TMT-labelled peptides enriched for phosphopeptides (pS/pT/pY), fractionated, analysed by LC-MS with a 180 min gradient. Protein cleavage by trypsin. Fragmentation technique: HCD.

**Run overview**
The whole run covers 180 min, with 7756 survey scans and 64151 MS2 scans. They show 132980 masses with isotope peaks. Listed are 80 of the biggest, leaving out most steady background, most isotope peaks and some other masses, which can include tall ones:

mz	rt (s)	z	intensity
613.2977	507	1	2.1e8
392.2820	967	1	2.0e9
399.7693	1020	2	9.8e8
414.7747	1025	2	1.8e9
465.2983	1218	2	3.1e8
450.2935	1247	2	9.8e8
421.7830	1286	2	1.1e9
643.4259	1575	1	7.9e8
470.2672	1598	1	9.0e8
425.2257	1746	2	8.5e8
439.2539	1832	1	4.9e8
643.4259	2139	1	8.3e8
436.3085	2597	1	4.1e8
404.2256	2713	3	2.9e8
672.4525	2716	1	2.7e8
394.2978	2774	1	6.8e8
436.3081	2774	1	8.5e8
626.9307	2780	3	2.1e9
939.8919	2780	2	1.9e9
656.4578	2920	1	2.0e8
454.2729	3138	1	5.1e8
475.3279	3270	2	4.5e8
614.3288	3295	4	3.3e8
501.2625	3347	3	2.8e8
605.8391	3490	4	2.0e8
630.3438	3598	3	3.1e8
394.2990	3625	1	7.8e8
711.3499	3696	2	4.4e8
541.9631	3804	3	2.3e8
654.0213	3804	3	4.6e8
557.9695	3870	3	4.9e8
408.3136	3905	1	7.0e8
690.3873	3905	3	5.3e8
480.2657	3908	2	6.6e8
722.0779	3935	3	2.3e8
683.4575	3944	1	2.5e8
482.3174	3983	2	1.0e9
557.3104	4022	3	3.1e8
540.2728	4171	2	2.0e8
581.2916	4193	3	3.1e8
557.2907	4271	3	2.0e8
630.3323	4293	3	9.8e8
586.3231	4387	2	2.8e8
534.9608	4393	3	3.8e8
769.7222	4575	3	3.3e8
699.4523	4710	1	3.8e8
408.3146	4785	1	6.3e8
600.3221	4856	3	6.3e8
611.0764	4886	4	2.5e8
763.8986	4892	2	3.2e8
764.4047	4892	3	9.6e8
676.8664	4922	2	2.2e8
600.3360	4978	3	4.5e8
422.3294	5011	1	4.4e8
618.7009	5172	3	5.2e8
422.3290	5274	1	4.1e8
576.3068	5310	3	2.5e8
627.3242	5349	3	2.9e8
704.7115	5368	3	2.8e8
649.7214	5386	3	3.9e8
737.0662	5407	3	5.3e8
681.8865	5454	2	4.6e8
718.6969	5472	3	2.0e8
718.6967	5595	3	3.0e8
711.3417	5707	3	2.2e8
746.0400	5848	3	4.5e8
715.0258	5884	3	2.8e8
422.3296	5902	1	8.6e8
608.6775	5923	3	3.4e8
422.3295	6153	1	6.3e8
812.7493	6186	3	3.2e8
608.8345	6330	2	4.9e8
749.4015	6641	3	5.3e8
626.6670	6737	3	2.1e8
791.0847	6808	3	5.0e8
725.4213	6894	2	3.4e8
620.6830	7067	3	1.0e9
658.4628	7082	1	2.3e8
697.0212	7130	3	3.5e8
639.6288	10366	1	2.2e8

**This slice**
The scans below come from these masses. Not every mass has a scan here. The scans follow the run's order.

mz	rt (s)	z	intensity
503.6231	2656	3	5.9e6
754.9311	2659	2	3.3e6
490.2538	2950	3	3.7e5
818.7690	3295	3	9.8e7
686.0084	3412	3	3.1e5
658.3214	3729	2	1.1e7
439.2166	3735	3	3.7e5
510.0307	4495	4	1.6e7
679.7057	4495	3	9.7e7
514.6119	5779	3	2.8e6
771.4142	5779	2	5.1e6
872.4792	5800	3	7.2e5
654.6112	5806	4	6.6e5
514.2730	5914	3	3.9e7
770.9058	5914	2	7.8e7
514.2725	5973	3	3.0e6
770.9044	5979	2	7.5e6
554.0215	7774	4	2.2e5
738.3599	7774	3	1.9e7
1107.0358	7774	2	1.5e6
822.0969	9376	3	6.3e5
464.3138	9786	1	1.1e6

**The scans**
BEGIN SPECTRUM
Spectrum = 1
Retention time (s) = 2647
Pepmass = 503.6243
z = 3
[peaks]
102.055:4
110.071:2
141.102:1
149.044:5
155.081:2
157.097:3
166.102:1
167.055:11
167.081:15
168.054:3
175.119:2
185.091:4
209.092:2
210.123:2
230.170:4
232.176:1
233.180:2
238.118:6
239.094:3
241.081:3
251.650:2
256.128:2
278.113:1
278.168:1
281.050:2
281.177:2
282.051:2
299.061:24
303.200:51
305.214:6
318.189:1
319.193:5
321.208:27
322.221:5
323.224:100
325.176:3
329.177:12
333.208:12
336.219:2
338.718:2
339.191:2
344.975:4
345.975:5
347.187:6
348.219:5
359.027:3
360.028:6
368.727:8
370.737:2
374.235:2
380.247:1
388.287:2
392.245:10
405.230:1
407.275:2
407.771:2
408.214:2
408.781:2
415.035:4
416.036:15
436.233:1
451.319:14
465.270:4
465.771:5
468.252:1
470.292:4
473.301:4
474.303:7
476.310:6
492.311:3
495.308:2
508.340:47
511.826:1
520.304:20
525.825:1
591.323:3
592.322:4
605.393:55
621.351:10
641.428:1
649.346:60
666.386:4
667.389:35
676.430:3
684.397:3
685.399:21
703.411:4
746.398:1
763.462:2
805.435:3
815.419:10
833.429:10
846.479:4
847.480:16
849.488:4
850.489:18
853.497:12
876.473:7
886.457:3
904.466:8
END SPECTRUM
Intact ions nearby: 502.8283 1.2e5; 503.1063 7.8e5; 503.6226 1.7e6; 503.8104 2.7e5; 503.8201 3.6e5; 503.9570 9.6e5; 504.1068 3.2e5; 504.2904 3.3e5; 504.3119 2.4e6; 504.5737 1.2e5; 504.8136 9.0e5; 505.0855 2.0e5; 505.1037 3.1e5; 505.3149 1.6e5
Fragment ions: {"y1": 451.319, "y2": 508.340, "y3": 605.393, "y3++": 303.200, "y4": 676.430, "y4++": 338.718, "y5": 763.462, "b1": 392.245, "b2": 520.304, "b3": 649.346, "b4": 746.398, "b5": 833.429, "b6": 904.466, "b5-H2O": 815.419, "b6-H2O": 886.457, "a2": 492.311, "a3": 621.351, "a5": 805.435, "a6": 876.473, "int PSA-H2O": 238.118, "int PSA": 256.128, "E immonium": 102.055, "whole tag": 305.214}
Best candidate: (tmtpro)-SQEPSAPGK(tmtpro)
Chance of being right: 0.99

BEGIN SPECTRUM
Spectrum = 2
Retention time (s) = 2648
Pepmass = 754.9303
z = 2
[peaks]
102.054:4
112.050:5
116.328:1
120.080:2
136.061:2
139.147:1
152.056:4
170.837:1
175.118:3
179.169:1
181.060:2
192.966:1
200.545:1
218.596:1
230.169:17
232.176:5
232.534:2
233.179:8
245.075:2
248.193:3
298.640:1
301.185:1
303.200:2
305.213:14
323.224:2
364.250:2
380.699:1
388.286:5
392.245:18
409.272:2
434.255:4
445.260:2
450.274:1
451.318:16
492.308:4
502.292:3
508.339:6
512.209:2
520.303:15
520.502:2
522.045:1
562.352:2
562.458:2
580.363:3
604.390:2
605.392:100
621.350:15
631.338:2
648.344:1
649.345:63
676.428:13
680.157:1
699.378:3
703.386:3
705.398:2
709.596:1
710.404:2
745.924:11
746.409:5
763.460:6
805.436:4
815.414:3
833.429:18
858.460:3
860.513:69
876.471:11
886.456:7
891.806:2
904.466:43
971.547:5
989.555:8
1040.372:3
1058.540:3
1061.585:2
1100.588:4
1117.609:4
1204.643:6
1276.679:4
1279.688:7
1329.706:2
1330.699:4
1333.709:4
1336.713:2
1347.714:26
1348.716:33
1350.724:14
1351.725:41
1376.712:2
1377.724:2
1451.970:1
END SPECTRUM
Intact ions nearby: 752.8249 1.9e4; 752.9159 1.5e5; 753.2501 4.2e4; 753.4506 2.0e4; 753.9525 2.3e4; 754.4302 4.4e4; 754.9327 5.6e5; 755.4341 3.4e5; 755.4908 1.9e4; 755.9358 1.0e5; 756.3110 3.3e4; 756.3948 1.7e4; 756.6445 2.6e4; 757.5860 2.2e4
The same neutral mass as scan 1, at another charge and at about the same time. The peaks in common include that scan's b3, b5, b6, y1, y2, y3, y4 and y5.
Fragment ions: {"y1": 451.318, "y2": 508.339, "y3": 605.392, "y4": 676.428, "y5": 763.460, "y6": 860.513, "y7": 989.555, "y8": 1117.609, "b1": 392.245, "b2": 520.303, "b3": 649.345, "b5": 833.429, "b6": 904.466, "b8": 1058.540, "y7-H2O": 971.547, "y8-NH3": 1100.588, "b2-H2O": 502.292, "b3-H2O": 631.338, "b5-H2O": 815.414, "b6-H2O": 886.456, "a1": 364.250, "a2": 492.308, "a3": 621.350, "a5": 805.436, "a6": 876.471, "p-H2O++": 745.924, "E immonium": 102.054, "whole tag": 305.213}
Best candidate: (tmtpro)-SQEPSAPGK(tmtpro)
Chance of being right: 0.99

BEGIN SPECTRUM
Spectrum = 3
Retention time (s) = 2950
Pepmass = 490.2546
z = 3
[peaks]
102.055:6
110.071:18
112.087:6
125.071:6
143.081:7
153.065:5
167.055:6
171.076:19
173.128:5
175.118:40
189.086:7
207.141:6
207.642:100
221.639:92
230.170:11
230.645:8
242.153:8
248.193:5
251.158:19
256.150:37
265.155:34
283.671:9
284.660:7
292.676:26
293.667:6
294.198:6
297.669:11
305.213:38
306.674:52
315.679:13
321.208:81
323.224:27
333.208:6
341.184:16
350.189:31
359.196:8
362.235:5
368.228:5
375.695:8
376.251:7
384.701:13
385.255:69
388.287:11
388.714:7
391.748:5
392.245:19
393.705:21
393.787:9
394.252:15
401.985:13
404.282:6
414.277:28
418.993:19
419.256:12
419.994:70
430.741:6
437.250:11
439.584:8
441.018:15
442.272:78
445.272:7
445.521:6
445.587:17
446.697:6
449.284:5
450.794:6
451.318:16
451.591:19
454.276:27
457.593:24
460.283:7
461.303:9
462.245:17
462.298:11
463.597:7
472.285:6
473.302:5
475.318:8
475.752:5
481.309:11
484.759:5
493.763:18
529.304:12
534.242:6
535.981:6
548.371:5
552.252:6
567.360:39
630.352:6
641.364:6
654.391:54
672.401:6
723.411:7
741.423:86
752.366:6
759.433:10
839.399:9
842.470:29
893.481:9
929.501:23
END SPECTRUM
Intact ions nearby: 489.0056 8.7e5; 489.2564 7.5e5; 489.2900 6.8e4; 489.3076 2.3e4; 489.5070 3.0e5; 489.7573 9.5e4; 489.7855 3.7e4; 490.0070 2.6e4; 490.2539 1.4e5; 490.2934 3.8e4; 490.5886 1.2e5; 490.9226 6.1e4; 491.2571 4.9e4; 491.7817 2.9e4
Fragment ions: {"y1": 175.118, "y3": 385.255, "y4": 552.252, "y6": 752.366, "y7": 839.399, "b1": 442.272, "b1++": 221.639, "b2": 529.304, "b2++": 265.155, "b3": 630.352, "b3++": 315.679, "b4++": 359.196, "y3-NH3": 368.228, "y4-H3PO4": 454.276, "y4-H2O": 534.242, "y5-H3PO4": 567.360, "y6-H3PO4": 654.391, "y7-H3PO4": 741.423, "y8-H3PO4": 842.470, "y9-H3PO4": 929.501, "b2-H2O++": 256.150, "b3-H2O++": 306.674, "b4-H2O++": 350.189, "b5-H2O++": 393.705, "b7-H3PO4++": 493.763, "a1": 414.277, "p-H3PO4+++": 457.593, "int ST-H2O": 171.076, "int ST": 189.086, "H immonium": 110.071, "R-NH3 immonium": 112.087, "whole tag": 305.213}
Best candidate: (tmtpro)-HSTSSLS(ph)PLR
Chance of being right: 0.98

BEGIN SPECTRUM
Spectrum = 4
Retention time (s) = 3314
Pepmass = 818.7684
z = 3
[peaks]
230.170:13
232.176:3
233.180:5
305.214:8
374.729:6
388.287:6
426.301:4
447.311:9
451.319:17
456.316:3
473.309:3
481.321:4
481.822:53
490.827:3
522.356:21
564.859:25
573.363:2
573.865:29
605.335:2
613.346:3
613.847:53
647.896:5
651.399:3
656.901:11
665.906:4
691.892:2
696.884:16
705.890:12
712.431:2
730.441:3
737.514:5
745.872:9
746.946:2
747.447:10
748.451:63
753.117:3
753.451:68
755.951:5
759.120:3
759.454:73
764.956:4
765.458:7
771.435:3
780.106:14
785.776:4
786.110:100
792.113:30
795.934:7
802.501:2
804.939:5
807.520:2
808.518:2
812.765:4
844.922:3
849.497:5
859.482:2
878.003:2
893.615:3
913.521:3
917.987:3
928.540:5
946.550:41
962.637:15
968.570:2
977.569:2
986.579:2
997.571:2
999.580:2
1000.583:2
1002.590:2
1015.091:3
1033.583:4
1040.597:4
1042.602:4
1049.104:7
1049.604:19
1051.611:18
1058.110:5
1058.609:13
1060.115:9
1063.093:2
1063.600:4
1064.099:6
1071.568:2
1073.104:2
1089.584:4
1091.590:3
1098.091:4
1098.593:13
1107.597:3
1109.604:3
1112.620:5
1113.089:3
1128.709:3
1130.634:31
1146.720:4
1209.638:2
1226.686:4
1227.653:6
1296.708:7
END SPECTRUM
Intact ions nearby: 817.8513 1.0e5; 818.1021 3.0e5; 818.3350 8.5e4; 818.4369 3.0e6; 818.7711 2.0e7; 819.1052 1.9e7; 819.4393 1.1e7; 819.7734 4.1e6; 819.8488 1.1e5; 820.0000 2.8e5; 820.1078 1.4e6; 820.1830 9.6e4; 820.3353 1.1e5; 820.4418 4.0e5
Fragment ions: no ion series assigned
Best candidate: no reliable match

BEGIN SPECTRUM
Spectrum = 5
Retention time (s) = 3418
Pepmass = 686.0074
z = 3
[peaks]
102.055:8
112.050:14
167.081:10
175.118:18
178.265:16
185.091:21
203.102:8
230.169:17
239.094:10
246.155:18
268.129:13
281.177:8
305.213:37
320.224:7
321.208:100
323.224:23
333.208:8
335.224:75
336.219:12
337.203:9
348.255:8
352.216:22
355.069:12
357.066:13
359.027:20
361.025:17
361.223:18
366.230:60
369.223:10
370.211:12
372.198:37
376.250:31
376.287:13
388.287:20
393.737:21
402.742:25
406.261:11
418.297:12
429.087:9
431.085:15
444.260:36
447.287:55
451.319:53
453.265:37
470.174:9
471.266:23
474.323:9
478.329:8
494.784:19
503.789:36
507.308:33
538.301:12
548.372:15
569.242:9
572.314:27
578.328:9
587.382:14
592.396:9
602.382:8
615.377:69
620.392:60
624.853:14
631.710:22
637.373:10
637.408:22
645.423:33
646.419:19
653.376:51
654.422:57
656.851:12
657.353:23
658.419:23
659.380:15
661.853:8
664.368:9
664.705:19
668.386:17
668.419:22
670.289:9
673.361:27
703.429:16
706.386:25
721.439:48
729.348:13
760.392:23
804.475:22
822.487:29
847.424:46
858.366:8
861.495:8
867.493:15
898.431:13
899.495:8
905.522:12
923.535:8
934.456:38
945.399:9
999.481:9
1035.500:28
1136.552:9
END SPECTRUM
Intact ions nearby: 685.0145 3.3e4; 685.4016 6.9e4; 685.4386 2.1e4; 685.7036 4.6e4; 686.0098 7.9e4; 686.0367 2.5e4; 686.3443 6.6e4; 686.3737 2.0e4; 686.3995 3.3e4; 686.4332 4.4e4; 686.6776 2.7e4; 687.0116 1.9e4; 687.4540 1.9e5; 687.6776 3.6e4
Fragment ions: {"y1": 175.118, "y2": 246.155, "y4": 470.174, "y5": 569.242, "y6": 670.289, "y8": 858.366, "y9": 945.399, "b1": 406.261, "b2": 507.308, "b3": 620.392, "b4": 721.439, "b5": 822.487, "b6": 923.535, "y4-H3PO4": 372.198, "y5-H3PO4": 471.266, "y6-H3PO4": 572.314, "y7-H3PO4": 673.361, "y8-H3PO4": 760.392, "y9-H3PO4": 847.424, "y10-H3PO4": 934.456, "y11-H3PO4": 1035.500, "y12-H3PO4": 1136.552, "b3-H2O": 602.382, "b4-H2O": 703.429, "b5-H2O": 804.475, "b6-H2O": 905.522, "a3": 592.396, "whole tag": 305.213}
Best candidate: (tmtpro)-TTITTTTSSSTTVGS(ph)AR
Chance of being right: 0.98

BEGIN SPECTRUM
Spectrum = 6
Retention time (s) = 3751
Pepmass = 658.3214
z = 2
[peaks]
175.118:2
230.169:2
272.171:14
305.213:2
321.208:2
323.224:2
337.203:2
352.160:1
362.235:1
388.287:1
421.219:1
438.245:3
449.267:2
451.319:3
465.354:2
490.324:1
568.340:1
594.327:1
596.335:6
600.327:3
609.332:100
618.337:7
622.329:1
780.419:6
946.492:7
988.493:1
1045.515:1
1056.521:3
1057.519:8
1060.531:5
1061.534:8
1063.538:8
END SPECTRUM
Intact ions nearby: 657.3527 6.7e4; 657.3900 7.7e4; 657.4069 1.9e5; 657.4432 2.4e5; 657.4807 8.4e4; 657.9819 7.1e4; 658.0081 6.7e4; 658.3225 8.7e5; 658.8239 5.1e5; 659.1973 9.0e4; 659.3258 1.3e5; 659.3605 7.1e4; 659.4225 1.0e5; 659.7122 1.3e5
Fragment ions: {"y1": 175.118, "y2": 272.171, "b1": 362.235, "b2": 449.267, "b3": 596.335, "b5": 780.419, "y4-H3PO4": 438.245, "y6-H3PO4": 622.329, "b7-H3PO4": 946.492, "a3": 568.340, "p-H3PO4++": 609.332, "whole tag": 305.213}
Best candidate: (tmtpro)-GSFPSPS(ph)PR
Chance of being right: 0.98

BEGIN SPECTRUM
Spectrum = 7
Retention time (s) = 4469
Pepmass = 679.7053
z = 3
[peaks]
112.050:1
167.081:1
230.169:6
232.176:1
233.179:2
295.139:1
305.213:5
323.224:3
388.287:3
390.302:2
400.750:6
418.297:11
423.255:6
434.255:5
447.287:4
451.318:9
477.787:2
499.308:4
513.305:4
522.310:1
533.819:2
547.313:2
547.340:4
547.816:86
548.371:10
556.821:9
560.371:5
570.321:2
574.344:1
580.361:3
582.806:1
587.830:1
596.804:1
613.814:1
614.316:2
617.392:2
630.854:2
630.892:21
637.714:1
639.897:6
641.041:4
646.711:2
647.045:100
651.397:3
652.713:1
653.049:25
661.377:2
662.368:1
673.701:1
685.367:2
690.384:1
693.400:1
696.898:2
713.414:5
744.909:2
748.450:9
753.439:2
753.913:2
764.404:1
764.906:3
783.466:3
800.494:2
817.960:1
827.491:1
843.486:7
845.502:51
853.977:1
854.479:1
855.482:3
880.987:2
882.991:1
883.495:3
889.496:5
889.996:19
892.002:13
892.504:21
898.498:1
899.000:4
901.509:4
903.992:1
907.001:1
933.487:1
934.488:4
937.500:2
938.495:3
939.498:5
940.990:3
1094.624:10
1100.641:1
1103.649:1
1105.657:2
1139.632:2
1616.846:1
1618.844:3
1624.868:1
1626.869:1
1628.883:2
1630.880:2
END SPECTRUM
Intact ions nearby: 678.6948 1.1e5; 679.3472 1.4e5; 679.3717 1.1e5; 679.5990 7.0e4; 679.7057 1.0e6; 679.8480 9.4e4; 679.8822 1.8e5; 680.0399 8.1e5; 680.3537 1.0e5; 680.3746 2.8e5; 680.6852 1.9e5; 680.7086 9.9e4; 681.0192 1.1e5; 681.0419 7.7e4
Fragment ions: {"y1": 451.318, "y2": 580.361, "y3": 651.397, "y4": 748.450, "y5": 845.502, "y5++": 423.255, "b1": 434.255, "b2": 547.340, "b4": 800.494, "b4++": 400.750, "b6++": 477.787, "b7++": 513.305, "b8++": 596.804, "y5-H2O": 827.491, "y9-H3PO4": 1139.632, "y9-H3PO4++": 570.321, "y11-H3PO4++": 696.898, "y12-H3PO4++": 753.439, "b4-NH3": 783.466, "b8-H3PO4": 1094.624, "b8-H3PO4++": 547.816, "b12-H3PO4++": 744.909, "p-H3PO4+++": 647.045, "p-H2O+++": 673.701, "whole tag": 305.213}
Best candidate: (tmtpro)-ELPRPGAS(ph)PPAEK(tmtpro)
Chance of being right: 0.99

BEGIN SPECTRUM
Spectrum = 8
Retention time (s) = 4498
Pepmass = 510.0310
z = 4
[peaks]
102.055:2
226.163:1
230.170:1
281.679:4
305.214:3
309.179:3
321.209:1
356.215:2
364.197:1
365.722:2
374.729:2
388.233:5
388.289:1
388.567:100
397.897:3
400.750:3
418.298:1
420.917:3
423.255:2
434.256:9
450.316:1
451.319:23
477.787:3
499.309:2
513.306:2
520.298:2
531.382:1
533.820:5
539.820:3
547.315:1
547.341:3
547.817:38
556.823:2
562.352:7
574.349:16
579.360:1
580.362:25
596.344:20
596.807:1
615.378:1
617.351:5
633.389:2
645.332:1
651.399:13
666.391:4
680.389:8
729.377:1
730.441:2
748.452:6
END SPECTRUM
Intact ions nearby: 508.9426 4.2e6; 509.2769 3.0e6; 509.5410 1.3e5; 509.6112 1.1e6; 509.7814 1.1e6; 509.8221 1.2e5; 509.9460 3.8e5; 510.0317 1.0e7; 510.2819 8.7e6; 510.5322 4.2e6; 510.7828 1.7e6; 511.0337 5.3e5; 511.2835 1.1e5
Same neutral mass as scan 7, in a different charge state and at about the same time. Recurring here: that scan's b6++, b7++, b8++, y1, y2, y3, y4 and y5++.
Fragment ions: {"y1": 451.319, "y1++": 226.163, "y2": 580.362, "y3": 651.399, "y4": 748.452, "y4++": 374.729, "y5++": 423.255, "b1": 434.256, "b2": 547.341, "b4++": 400.750, "b6++": 477.787, "b7++": 513.306, "b8++": 596.807, "b9++": 645.332, "b11++": 729.377, "y2-H2O": 562.352, "y2-H2O++": 281.679, "y3-H2O": 633.389, "y4-H2O": 730.441, "y4-H2O++": 365.722, "b8-H3PO4++": 547.817, "b9-H3PO4++": 596.344, "b11-H3PO4++": 680.389, "E immonium": 102.055, "whole tag": 305.214}
Best candidate: (tmtpro)-ELPRPGAS(ph)PPAEK(tmtpro)
Chance of being right: 0.98

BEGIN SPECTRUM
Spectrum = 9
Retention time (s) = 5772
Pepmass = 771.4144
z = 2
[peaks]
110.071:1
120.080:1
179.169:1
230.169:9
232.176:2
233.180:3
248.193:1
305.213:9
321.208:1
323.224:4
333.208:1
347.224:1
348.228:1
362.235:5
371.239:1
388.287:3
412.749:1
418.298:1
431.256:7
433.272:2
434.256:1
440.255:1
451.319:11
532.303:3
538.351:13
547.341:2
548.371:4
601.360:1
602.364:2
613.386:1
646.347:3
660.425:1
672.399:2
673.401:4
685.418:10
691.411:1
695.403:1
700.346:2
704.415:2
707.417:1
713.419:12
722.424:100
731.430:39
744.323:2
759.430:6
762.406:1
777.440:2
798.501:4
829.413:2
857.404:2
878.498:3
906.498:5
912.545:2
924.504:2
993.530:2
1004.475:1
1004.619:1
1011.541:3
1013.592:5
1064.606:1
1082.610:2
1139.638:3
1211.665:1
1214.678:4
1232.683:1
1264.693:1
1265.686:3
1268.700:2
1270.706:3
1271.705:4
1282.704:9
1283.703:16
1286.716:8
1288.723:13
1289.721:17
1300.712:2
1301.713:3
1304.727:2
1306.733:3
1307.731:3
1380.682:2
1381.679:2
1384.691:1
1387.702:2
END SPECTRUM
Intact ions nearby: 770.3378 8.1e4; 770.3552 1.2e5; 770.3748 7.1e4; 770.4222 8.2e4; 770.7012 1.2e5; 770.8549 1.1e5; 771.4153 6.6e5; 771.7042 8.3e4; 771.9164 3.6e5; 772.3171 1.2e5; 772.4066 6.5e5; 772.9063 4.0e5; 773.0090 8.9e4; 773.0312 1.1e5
Fragment ions: {"y1": 451.319, "y2": 538.351, "y3": 685.418, "y4": 798.501, "y5": 912.545, "y6": 1013.592, "b1": 362.235, "b4": 744.323, "b5": 857.404, "b6": 1004.475, "y7-H3PO4": 1082.610, "b2-H3PO4": 431.256, "b3-H3PO4": 532.303, "b4-H3PO4": 646.347, "b5-H3PO4": 759.430, "b6-H3PO4": 906.498, "b7-H3PO4": 993.530, "a5": 829.413, "p-H3PO4++": 722.424, "p-H2O++": 762.406, "F immonium": 120.080, "whole tag": 305.213}
Best candidate: (tmtpro)-GS(ph)TNLFSK(tmtpro)
Chance of being right: 0.99

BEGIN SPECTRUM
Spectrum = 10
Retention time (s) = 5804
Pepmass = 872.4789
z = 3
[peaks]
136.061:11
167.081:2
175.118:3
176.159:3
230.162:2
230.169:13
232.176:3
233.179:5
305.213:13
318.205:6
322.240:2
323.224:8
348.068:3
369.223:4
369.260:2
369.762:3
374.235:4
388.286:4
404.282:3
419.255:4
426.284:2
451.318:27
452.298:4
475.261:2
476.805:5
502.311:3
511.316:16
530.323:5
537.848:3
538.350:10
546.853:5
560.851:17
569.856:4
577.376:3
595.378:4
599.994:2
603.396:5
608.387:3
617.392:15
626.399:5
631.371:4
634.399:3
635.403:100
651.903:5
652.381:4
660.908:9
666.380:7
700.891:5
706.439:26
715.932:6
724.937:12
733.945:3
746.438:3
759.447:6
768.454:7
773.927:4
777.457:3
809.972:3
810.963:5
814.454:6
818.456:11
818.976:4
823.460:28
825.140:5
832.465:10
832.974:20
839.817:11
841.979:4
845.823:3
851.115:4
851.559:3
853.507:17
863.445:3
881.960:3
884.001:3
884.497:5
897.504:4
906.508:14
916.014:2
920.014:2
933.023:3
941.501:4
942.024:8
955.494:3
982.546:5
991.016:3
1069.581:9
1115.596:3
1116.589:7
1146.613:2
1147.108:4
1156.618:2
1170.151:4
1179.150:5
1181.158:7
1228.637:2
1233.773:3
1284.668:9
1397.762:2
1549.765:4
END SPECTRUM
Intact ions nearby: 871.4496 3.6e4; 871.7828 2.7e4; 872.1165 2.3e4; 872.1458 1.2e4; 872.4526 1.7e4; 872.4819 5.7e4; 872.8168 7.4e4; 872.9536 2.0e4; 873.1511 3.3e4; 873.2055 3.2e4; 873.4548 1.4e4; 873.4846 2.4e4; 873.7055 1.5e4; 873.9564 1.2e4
Fragment ions: {"y1": 451.318, "y2": 538.350, "y3": 635.403, "y3++": 318.205, "y4": 706.439, "y5": 853.507, "y6": 982.546, "y7": 1069.581, "y9": 1284.668, "y10": 1397.762, "b1": 419.255, "b2": 851.559, "b2++": 426.284, "b3++": 476.805, "b6++": 666.380, "b8++": 773.927, "b10++": 881.960, "b11++": 955.494, "b12++": 991.016, "y3-H2O": 617.392, "b4-H3PO4++": 511.316, "b5-H3PO4++": 560.851, "b6-H3PO4": 1233.773, "b7-H3PO4++": 660.908, "b7-H2O++": 700.891, "b8-H3PO4++": 724.937, "b9-H3PO4++": 768.454, "b10-H3PO4++": 832.974, "b11-H3PO4++": 906.508, "b12-H3PO4++": 942.024, "p-H3PO4+++": 839.817, "whole tag": 305.213}
Best candidate: (tmtpro)-NK(tmtpro)TS(ph)VISQSEFAPSK(tmtpro)
Chance of being right: 0.95

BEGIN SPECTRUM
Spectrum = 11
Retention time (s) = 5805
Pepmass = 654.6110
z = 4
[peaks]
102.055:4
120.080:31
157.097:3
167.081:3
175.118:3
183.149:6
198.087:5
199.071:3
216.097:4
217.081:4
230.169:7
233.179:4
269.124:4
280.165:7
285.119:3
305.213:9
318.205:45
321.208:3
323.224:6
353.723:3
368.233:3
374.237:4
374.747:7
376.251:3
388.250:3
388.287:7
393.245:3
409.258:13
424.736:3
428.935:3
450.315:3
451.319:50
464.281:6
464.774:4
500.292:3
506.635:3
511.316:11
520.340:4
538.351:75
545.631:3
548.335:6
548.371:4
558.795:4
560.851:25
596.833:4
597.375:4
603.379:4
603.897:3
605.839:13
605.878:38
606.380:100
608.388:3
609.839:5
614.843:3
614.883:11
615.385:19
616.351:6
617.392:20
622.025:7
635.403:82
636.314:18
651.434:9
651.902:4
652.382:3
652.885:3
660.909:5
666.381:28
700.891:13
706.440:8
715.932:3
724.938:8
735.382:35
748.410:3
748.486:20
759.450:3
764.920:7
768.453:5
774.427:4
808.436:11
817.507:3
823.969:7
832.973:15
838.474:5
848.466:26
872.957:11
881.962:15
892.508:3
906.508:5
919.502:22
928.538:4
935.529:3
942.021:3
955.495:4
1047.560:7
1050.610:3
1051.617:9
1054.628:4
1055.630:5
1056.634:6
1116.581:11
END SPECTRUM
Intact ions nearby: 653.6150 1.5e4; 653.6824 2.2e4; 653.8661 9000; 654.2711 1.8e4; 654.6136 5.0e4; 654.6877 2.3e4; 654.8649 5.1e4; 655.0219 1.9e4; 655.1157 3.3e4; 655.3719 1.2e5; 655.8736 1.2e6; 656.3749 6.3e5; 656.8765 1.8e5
Same neutral mass as scan 10, at another charge and at about the same time. Shared peaks include that scan's b6++, b10++, b11++, y1, y2, y3, y3++ and y4.
Fragment ions: {"y1": 451.319, "y2": 538.351, "y3": 635.403, "y3++": 318.205, "y4": 706.440, "y4++": 353.723, "b5++": 609.839, "b6++": 666.381, "b10++": 881.962, "b11++": 955.495, "y2-H2O": 520.340, "y3-H2O": 617.392, "b4-H3PO4++": 511.316, "b5-H3PO4++": 560.851, "b7-H3PO4++": 660.909, "b7-H2O++": 700.891, "b8-H3PO4++": 724.938, "b8-H2O++": 764.920, "b9-H3PO4++": 768.453, "b9-H2O++": 808.436, "b10-H3PO4++": 832.973, "b10-H2O++": 872.957, "b11-H3PO4++": 906.508, "b12-H3PO4++": 942.021, "int SQ-H2O": 198.087, "int SE-H2O": 199.071, "int SQ": 216.097, "int SE": 217.081, "E immonium": 102.055, "F immonium": 120.080, "whole tag": 305.213}
Best candidate: (tmtpro)-NK(tmtpro)TS(ph)VISQSEFAPSK(tmtpro)
Chance of being right: 0.75
Alternative assignments: (tmtpro)-NK(tmtpro)T(ph)SVISQSEFAPSK(tmtpro), 0.25
The site of the modification is ambiguous.

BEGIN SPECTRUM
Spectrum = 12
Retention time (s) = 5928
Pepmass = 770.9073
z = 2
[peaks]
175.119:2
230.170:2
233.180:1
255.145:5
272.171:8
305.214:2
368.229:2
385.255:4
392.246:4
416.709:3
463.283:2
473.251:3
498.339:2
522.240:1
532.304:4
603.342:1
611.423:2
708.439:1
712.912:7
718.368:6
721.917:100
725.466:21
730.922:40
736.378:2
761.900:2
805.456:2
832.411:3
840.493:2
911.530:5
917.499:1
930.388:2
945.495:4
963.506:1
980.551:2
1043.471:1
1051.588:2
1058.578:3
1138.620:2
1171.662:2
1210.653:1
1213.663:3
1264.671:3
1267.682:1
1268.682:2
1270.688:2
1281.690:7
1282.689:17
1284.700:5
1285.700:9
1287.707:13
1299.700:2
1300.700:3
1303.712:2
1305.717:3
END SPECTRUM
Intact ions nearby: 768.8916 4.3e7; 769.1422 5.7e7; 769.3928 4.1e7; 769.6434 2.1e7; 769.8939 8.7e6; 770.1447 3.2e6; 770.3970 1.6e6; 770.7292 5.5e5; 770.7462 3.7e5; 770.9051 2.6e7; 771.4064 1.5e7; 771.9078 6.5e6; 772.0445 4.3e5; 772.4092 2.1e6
Fragment ions: {"y1": 175.119, "y2": 272.171, "y3": 385.255, "y4": 498.339, "y5": 611.423, "y6": 725.466, "y7": 840.493, "y8": 911.530, "b1": 392.246, "b2": 463.283, "b6": 930.388, "b7": 1043.471, "y2-NH3": 255.145, "y3-NH3": 368.229, "y6-NH3": 708.439, "y9-H3PO4": 980.551, "y10-H3PO4": 1051.588, "b3-H3PO4": 532.304, "b4-H3PO4": 603.342, "b5-H3PO4": 718.368, "b6-H3PO4": 832.411, "b7-H3PO4": 945.495, "b8-H3PO4": 1058.578, "b9-H3PO4": 1171.662, "p-H3PO4++": 721.917, "p-H2O++": 761.900, "whole tag": 305.214}
Best candidate: (tmtpro)-SAS(ph)ADNLILPR
Chance of being right: 0.99

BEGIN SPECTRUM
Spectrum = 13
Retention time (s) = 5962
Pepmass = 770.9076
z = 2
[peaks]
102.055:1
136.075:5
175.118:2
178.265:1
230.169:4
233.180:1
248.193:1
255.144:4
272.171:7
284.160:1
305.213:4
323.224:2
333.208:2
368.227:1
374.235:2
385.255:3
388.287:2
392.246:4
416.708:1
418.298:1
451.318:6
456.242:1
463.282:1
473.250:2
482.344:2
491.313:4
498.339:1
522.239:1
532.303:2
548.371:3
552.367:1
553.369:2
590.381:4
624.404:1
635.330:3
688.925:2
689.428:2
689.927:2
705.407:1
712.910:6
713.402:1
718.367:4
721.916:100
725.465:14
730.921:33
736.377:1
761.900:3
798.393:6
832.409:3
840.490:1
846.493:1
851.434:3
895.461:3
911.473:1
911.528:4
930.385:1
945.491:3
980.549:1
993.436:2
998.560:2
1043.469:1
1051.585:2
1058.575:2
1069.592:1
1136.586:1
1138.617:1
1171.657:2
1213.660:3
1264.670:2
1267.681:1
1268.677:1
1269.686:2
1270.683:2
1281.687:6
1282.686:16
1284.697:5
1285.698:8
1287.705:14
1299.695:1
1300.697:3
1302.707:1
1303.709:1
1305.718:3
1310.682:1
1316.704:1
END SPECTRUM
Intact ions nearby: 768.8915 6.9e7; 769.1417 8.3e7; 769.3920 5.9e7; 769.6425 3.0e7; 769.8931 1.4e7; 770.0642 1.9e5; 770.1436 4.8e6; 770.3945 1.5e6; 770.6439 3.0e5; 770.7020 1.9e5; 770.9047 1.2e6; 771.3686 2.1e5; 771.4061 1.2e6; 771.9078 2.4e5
The same precursor as scan 12. Shared peaks include scan 12's b7, y1, y2, y3, y4, y6, y7 and y8.
Fragment ions: {"y1": 175.118, "y2": 272.171, "y3": 385.255, "y4": 498.339, "y6": 725.465, "y7": 840.490, "y8": 911.528, "b1": 392.246, "b2": 463.282, "b6": 930.385, "b7": 1043.469, "y2-NH3": 255.144, "y3-NH3": 368.227, "y9-H3PO4": 980.549, "y10-H3PO4": 1051.585, "b3-H3PO4": 532.303, "b5-H3PO4": 718.367, "b6-H3PO4": 832.409, "b7-H3PO4": 945.491, "b8-H3PO4": 1058.575, "b9-H3PO4": 1171.657, "p-H3PO4++": 721.916, "p-H2O++": 761.900, "int DNLI": 456.242, "whole tag": 305.213}
Best candidate: (tmtpro)-SAS(ph)ADNLILPR
Chance of being right: 0.80
Alternative assignments: (tmtpro)-S(ph)ASADNLILPR, 0.15
The site of the modification is ambiguous.

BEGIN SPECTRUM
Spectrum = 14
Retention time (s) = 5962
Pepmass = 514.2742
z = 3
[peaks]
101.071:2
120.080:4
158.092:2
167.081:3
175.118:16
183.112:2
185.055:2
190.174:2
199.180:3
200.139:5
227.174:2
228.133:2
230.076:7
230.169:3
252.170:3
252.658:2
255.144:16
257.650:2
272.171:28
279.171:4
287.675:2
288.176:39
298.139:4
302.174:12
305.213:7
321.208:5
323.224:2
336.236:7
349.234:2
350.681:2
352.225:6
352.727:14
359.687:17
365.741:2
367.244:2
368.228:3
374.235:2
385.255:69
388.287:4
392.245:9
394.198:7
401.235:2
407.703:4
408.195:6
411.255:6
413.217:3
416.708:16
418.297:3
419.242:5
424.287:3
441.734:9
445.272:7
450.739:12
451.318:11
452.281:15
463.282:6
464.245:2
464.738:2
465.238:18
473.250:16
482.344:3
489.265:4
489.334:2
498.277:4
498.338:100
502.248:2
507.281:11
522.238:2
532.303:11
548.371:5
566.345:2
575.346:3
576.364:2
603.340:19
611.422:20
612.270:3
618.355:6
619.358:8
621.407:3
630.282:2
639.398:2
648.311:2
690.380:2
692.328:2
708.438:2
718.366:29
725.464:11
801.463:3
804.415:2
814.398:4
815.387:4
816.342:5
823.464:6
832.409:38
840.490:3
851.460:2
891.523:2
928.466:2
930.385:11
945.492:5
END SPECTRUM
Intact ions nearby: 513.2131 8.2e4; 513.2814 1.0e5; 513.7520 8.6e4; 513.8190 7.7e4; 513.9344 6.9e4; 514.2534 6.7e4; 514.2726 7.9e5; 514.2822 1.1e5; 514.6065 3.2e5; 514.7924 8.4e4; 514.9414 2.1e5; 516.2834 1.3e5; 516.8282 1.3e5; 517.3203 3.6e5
Same neutral mass as scan 12, in a different charge state. The peaks in common include that scan's b6, y1, y2, y3, y4, y5, y6 and y7.
Fragment ions: {"y1": 175.118, "y2": 272.171, "y3": 385.255, "y4": 498.338, "y5": 611.422, "y6": 725.464, "y7": 840.490, "b1": 392.245, "b2": 463.282, "b3": 630.282, "b5": 816.342, "b6": 930.385, "y1-NH3": 158.092, "y2-NH3": 255.144, "y3-H2O": 367.244, "y3-NH3": 368.228, "y6-NH3": 708.438, "y7-NH3": 823.464, "b2-H2O": 445.272, "b3-H3PO4": 532.303, "b3-H2O": 612.270, "b4-H3PO4": 603.340, "b5-H3PO4": 718.366, "b6-H3PO4": 832.409, "b7-H3PO4": 945.492, "int LI-CO": 199.180, "int NL-CO": 200.139, "int LI": 227.174, "int NL": 228.133, "int DN": 230.076, "whole tag": 305.213}
Best candidate: (tmtpro)-SAS(ph)ADNLILPR
Chance of being right: 0.95

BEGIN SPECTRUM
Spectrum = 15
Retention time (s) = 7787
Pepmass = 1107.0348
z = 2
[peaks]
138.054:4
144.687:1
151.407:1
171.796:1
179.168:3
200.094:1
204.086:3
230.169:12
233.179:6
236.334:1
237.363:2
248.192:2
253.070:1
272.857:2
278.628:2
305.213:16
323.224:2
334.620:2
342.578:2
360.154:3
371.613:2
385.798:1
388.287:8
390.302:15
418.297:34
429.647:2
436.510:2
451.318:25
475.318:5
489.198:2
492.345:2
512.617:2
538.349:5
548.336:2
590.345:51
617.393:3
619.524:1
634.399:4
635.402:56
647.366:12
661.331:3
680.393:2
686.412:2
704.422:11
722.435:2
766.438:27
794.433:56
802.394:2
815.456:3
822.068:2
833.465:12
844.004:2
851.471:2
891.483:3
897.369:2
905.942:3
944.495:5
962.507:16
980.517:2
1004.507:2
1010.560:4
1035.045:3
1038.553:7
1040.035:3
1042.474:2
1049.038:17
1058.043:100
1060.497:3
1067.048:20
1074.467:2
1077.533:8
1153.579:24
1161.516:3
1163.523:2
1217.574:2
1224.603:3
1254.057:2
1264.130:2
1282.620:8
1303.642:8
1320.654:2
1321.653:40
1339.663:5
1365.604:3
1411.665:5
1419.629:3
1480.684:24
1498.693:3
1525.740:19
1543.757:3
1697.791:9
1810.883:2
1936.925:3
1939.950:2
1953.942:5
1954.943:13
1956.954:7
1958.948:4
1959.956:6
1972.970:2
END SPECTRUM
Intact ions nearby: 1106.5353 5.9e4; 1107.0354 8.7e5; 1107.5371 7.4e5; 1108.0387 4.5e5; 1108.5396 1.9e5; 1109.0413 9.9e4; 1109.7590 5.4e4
Fragment ions: {"y1": 451.318, "y2": 538.349, "y3": 635.402, "y4": 802.394, "y9": 1419.629, "b1": 418.297, "b2": 475.318, "b3": 590.345, "b4": 647.366, "b5": 794.433, "b6": 891.483, "b7": 1038.553, "b8": 1153.579, "b9": 1282.620, "b10": 1411.665, "y3-H2O": 617.393, "y4-H3PO4": 704.422, "y5-H3PO4": 833.465, "y6-H3PO4": 962.507, "y6-H2O": 1042.474, "y7-H3PO4": 1077.533, "y8-H3PO4": 1224.603, "y9-H3PO4": 1321.653, "y9-H3PO4++": 661.331, "y11-H3PO4": 1525.740, "y13-H3PO4": 1697.791, "b11-H3PO4": 1480.684, "a1": 390.302, "a5": 766.438, "a7": 1010.560, "p-H3PO4++": 1058.043, "int PFD": 360.154, "int PFDE": 489.198, "whole tag": 305.213}
Best candidate: (tmtpro)-IGDGFPFDEES(ph)PSK(tmtpro)
Chance of being right: 0.99

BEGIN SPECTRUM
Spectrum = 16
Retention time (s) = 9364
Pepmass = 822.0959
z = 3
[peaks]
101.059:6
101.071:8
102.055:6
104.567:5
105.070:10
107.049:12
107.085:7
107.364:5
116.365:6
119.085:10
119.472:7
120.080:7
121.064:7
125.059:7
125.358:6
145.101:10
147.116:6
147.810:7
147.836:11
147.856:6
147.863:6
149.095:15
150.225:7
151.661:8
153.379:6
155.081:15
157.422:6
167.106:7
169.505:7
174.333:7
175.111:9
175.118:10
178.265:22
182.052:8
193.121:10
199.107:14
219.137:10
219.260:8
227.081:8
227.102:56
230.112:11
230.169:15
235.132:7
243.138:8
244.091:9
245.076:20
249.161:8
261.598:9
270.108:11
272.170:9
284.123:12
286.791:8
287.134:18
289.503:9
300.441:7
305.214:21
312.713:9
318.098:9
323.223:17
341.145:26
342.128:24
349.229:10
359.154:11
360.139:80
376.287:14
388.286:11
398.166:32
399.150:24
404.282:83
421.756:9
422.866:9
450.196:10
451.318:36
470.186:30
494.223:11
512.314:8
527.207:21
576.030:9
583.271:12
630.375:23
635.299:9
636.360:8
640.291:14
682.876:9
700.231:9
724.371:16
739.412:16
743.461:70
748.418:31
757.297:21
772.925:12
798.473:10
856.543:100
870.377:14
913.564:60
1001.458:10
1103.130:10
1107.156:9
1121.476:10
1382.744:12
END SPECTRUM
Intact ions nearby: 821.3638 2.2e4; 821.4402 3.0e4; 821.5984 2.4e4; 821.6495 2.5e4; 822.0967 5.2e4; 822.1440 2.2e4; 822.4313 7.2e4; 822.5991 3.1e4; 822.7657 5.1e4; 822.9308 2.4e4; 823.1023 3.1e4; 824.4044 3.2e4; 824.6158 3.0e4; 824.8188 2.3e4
Fragment ions: {"y3": 360.139, "y7": 757.297, "y8": 870.377, "b1": 404.282, "b3": 630.375, "b4": 743.461, "b5": 856.543, "b6": 913.564, "b10": 1382.744, "y2-H2O": 245.076, "y3-H2O": 342.128, "y4-H2O": 470.186, "a1": 376.287, "int GPD": 270.108, "int GPE": 284.123, "int PDQ": 341.145, "int GPDQ": 398.166, "int GPED": 399.150, "int PEDQL": 583.271, "Q immonium": 101.071, "E immonium": 102.055, "whole tag": 305.214}
Best candidate: (tmtpro)-VPELLGPEDQLVLGPDQPED
Chance of being right: 0.90

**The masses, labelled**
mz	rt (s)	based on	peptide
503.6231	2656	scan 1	(tmtpro)-SQEPSAPGK(tmtpro)
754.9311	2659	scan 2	(tmtpro)-SQEPSAPGK(tmtpro)
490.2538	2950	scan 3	(tmtpro)-HSTSSLS(ph)PLR
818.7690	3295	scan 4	unknown
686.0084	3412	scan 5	(tmtpro)-TTITTTTSSSTTVGS(ph)AR
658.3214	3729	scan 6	(tmtpro)-GSFPSPS(ph)PR
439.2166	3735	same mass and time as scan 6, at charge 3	(tmtpro)-GSFPSPS(ph)PR
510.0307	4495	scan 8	(tmtpro)-ELPRPGAS(ph)PPAEK(tmtpro)
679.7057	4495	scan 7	(tmtpro)-ELPRPGAS(ph)PPAEK(tmtpro)
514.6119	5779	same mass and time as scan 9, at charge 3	(tmtpro)-GS(ph)TNLFSK(tmtpro)
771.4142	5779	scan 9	(tmtpro)-GS(ph)TNLFSK(tmtpro)
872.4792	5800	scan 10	(tmtpro)-NK(tmtpro)TS(ph)VISQSEFAPSK(tmtpro)
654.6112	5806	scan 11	(tmtpro)-NK(tmtpro)TS(ph)VISQSEFAPSK(tmtpro) (site uncertain)
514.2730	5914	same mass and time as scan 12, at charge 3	(tmtpro)-SAS(ph)ADNLILPR
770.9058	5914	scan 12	(tmtpro)-SAS(ph)ADNLILPR
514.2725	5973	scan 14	(tmtpro)-SAS(ph)ADNLILPR
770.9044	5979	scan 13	(tmtpro)-SAS(ph)ADNLILPR (site uncertain)
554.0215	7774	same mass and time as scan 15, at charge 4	(tmtpro)-IGDGFPFDEES(ph)PSK(tmtpro)
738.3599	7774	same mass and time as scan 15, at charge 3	(tmtpro)-IGDGFPFDEES(ph)PSK(tmtpro)
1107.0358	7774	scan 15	(tmtpro)-IGDGFPFDEES(ph)PSK(tmtpro)
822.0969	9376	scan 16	(tmtpro)-VPELLGPEDQLVLGPDQPED
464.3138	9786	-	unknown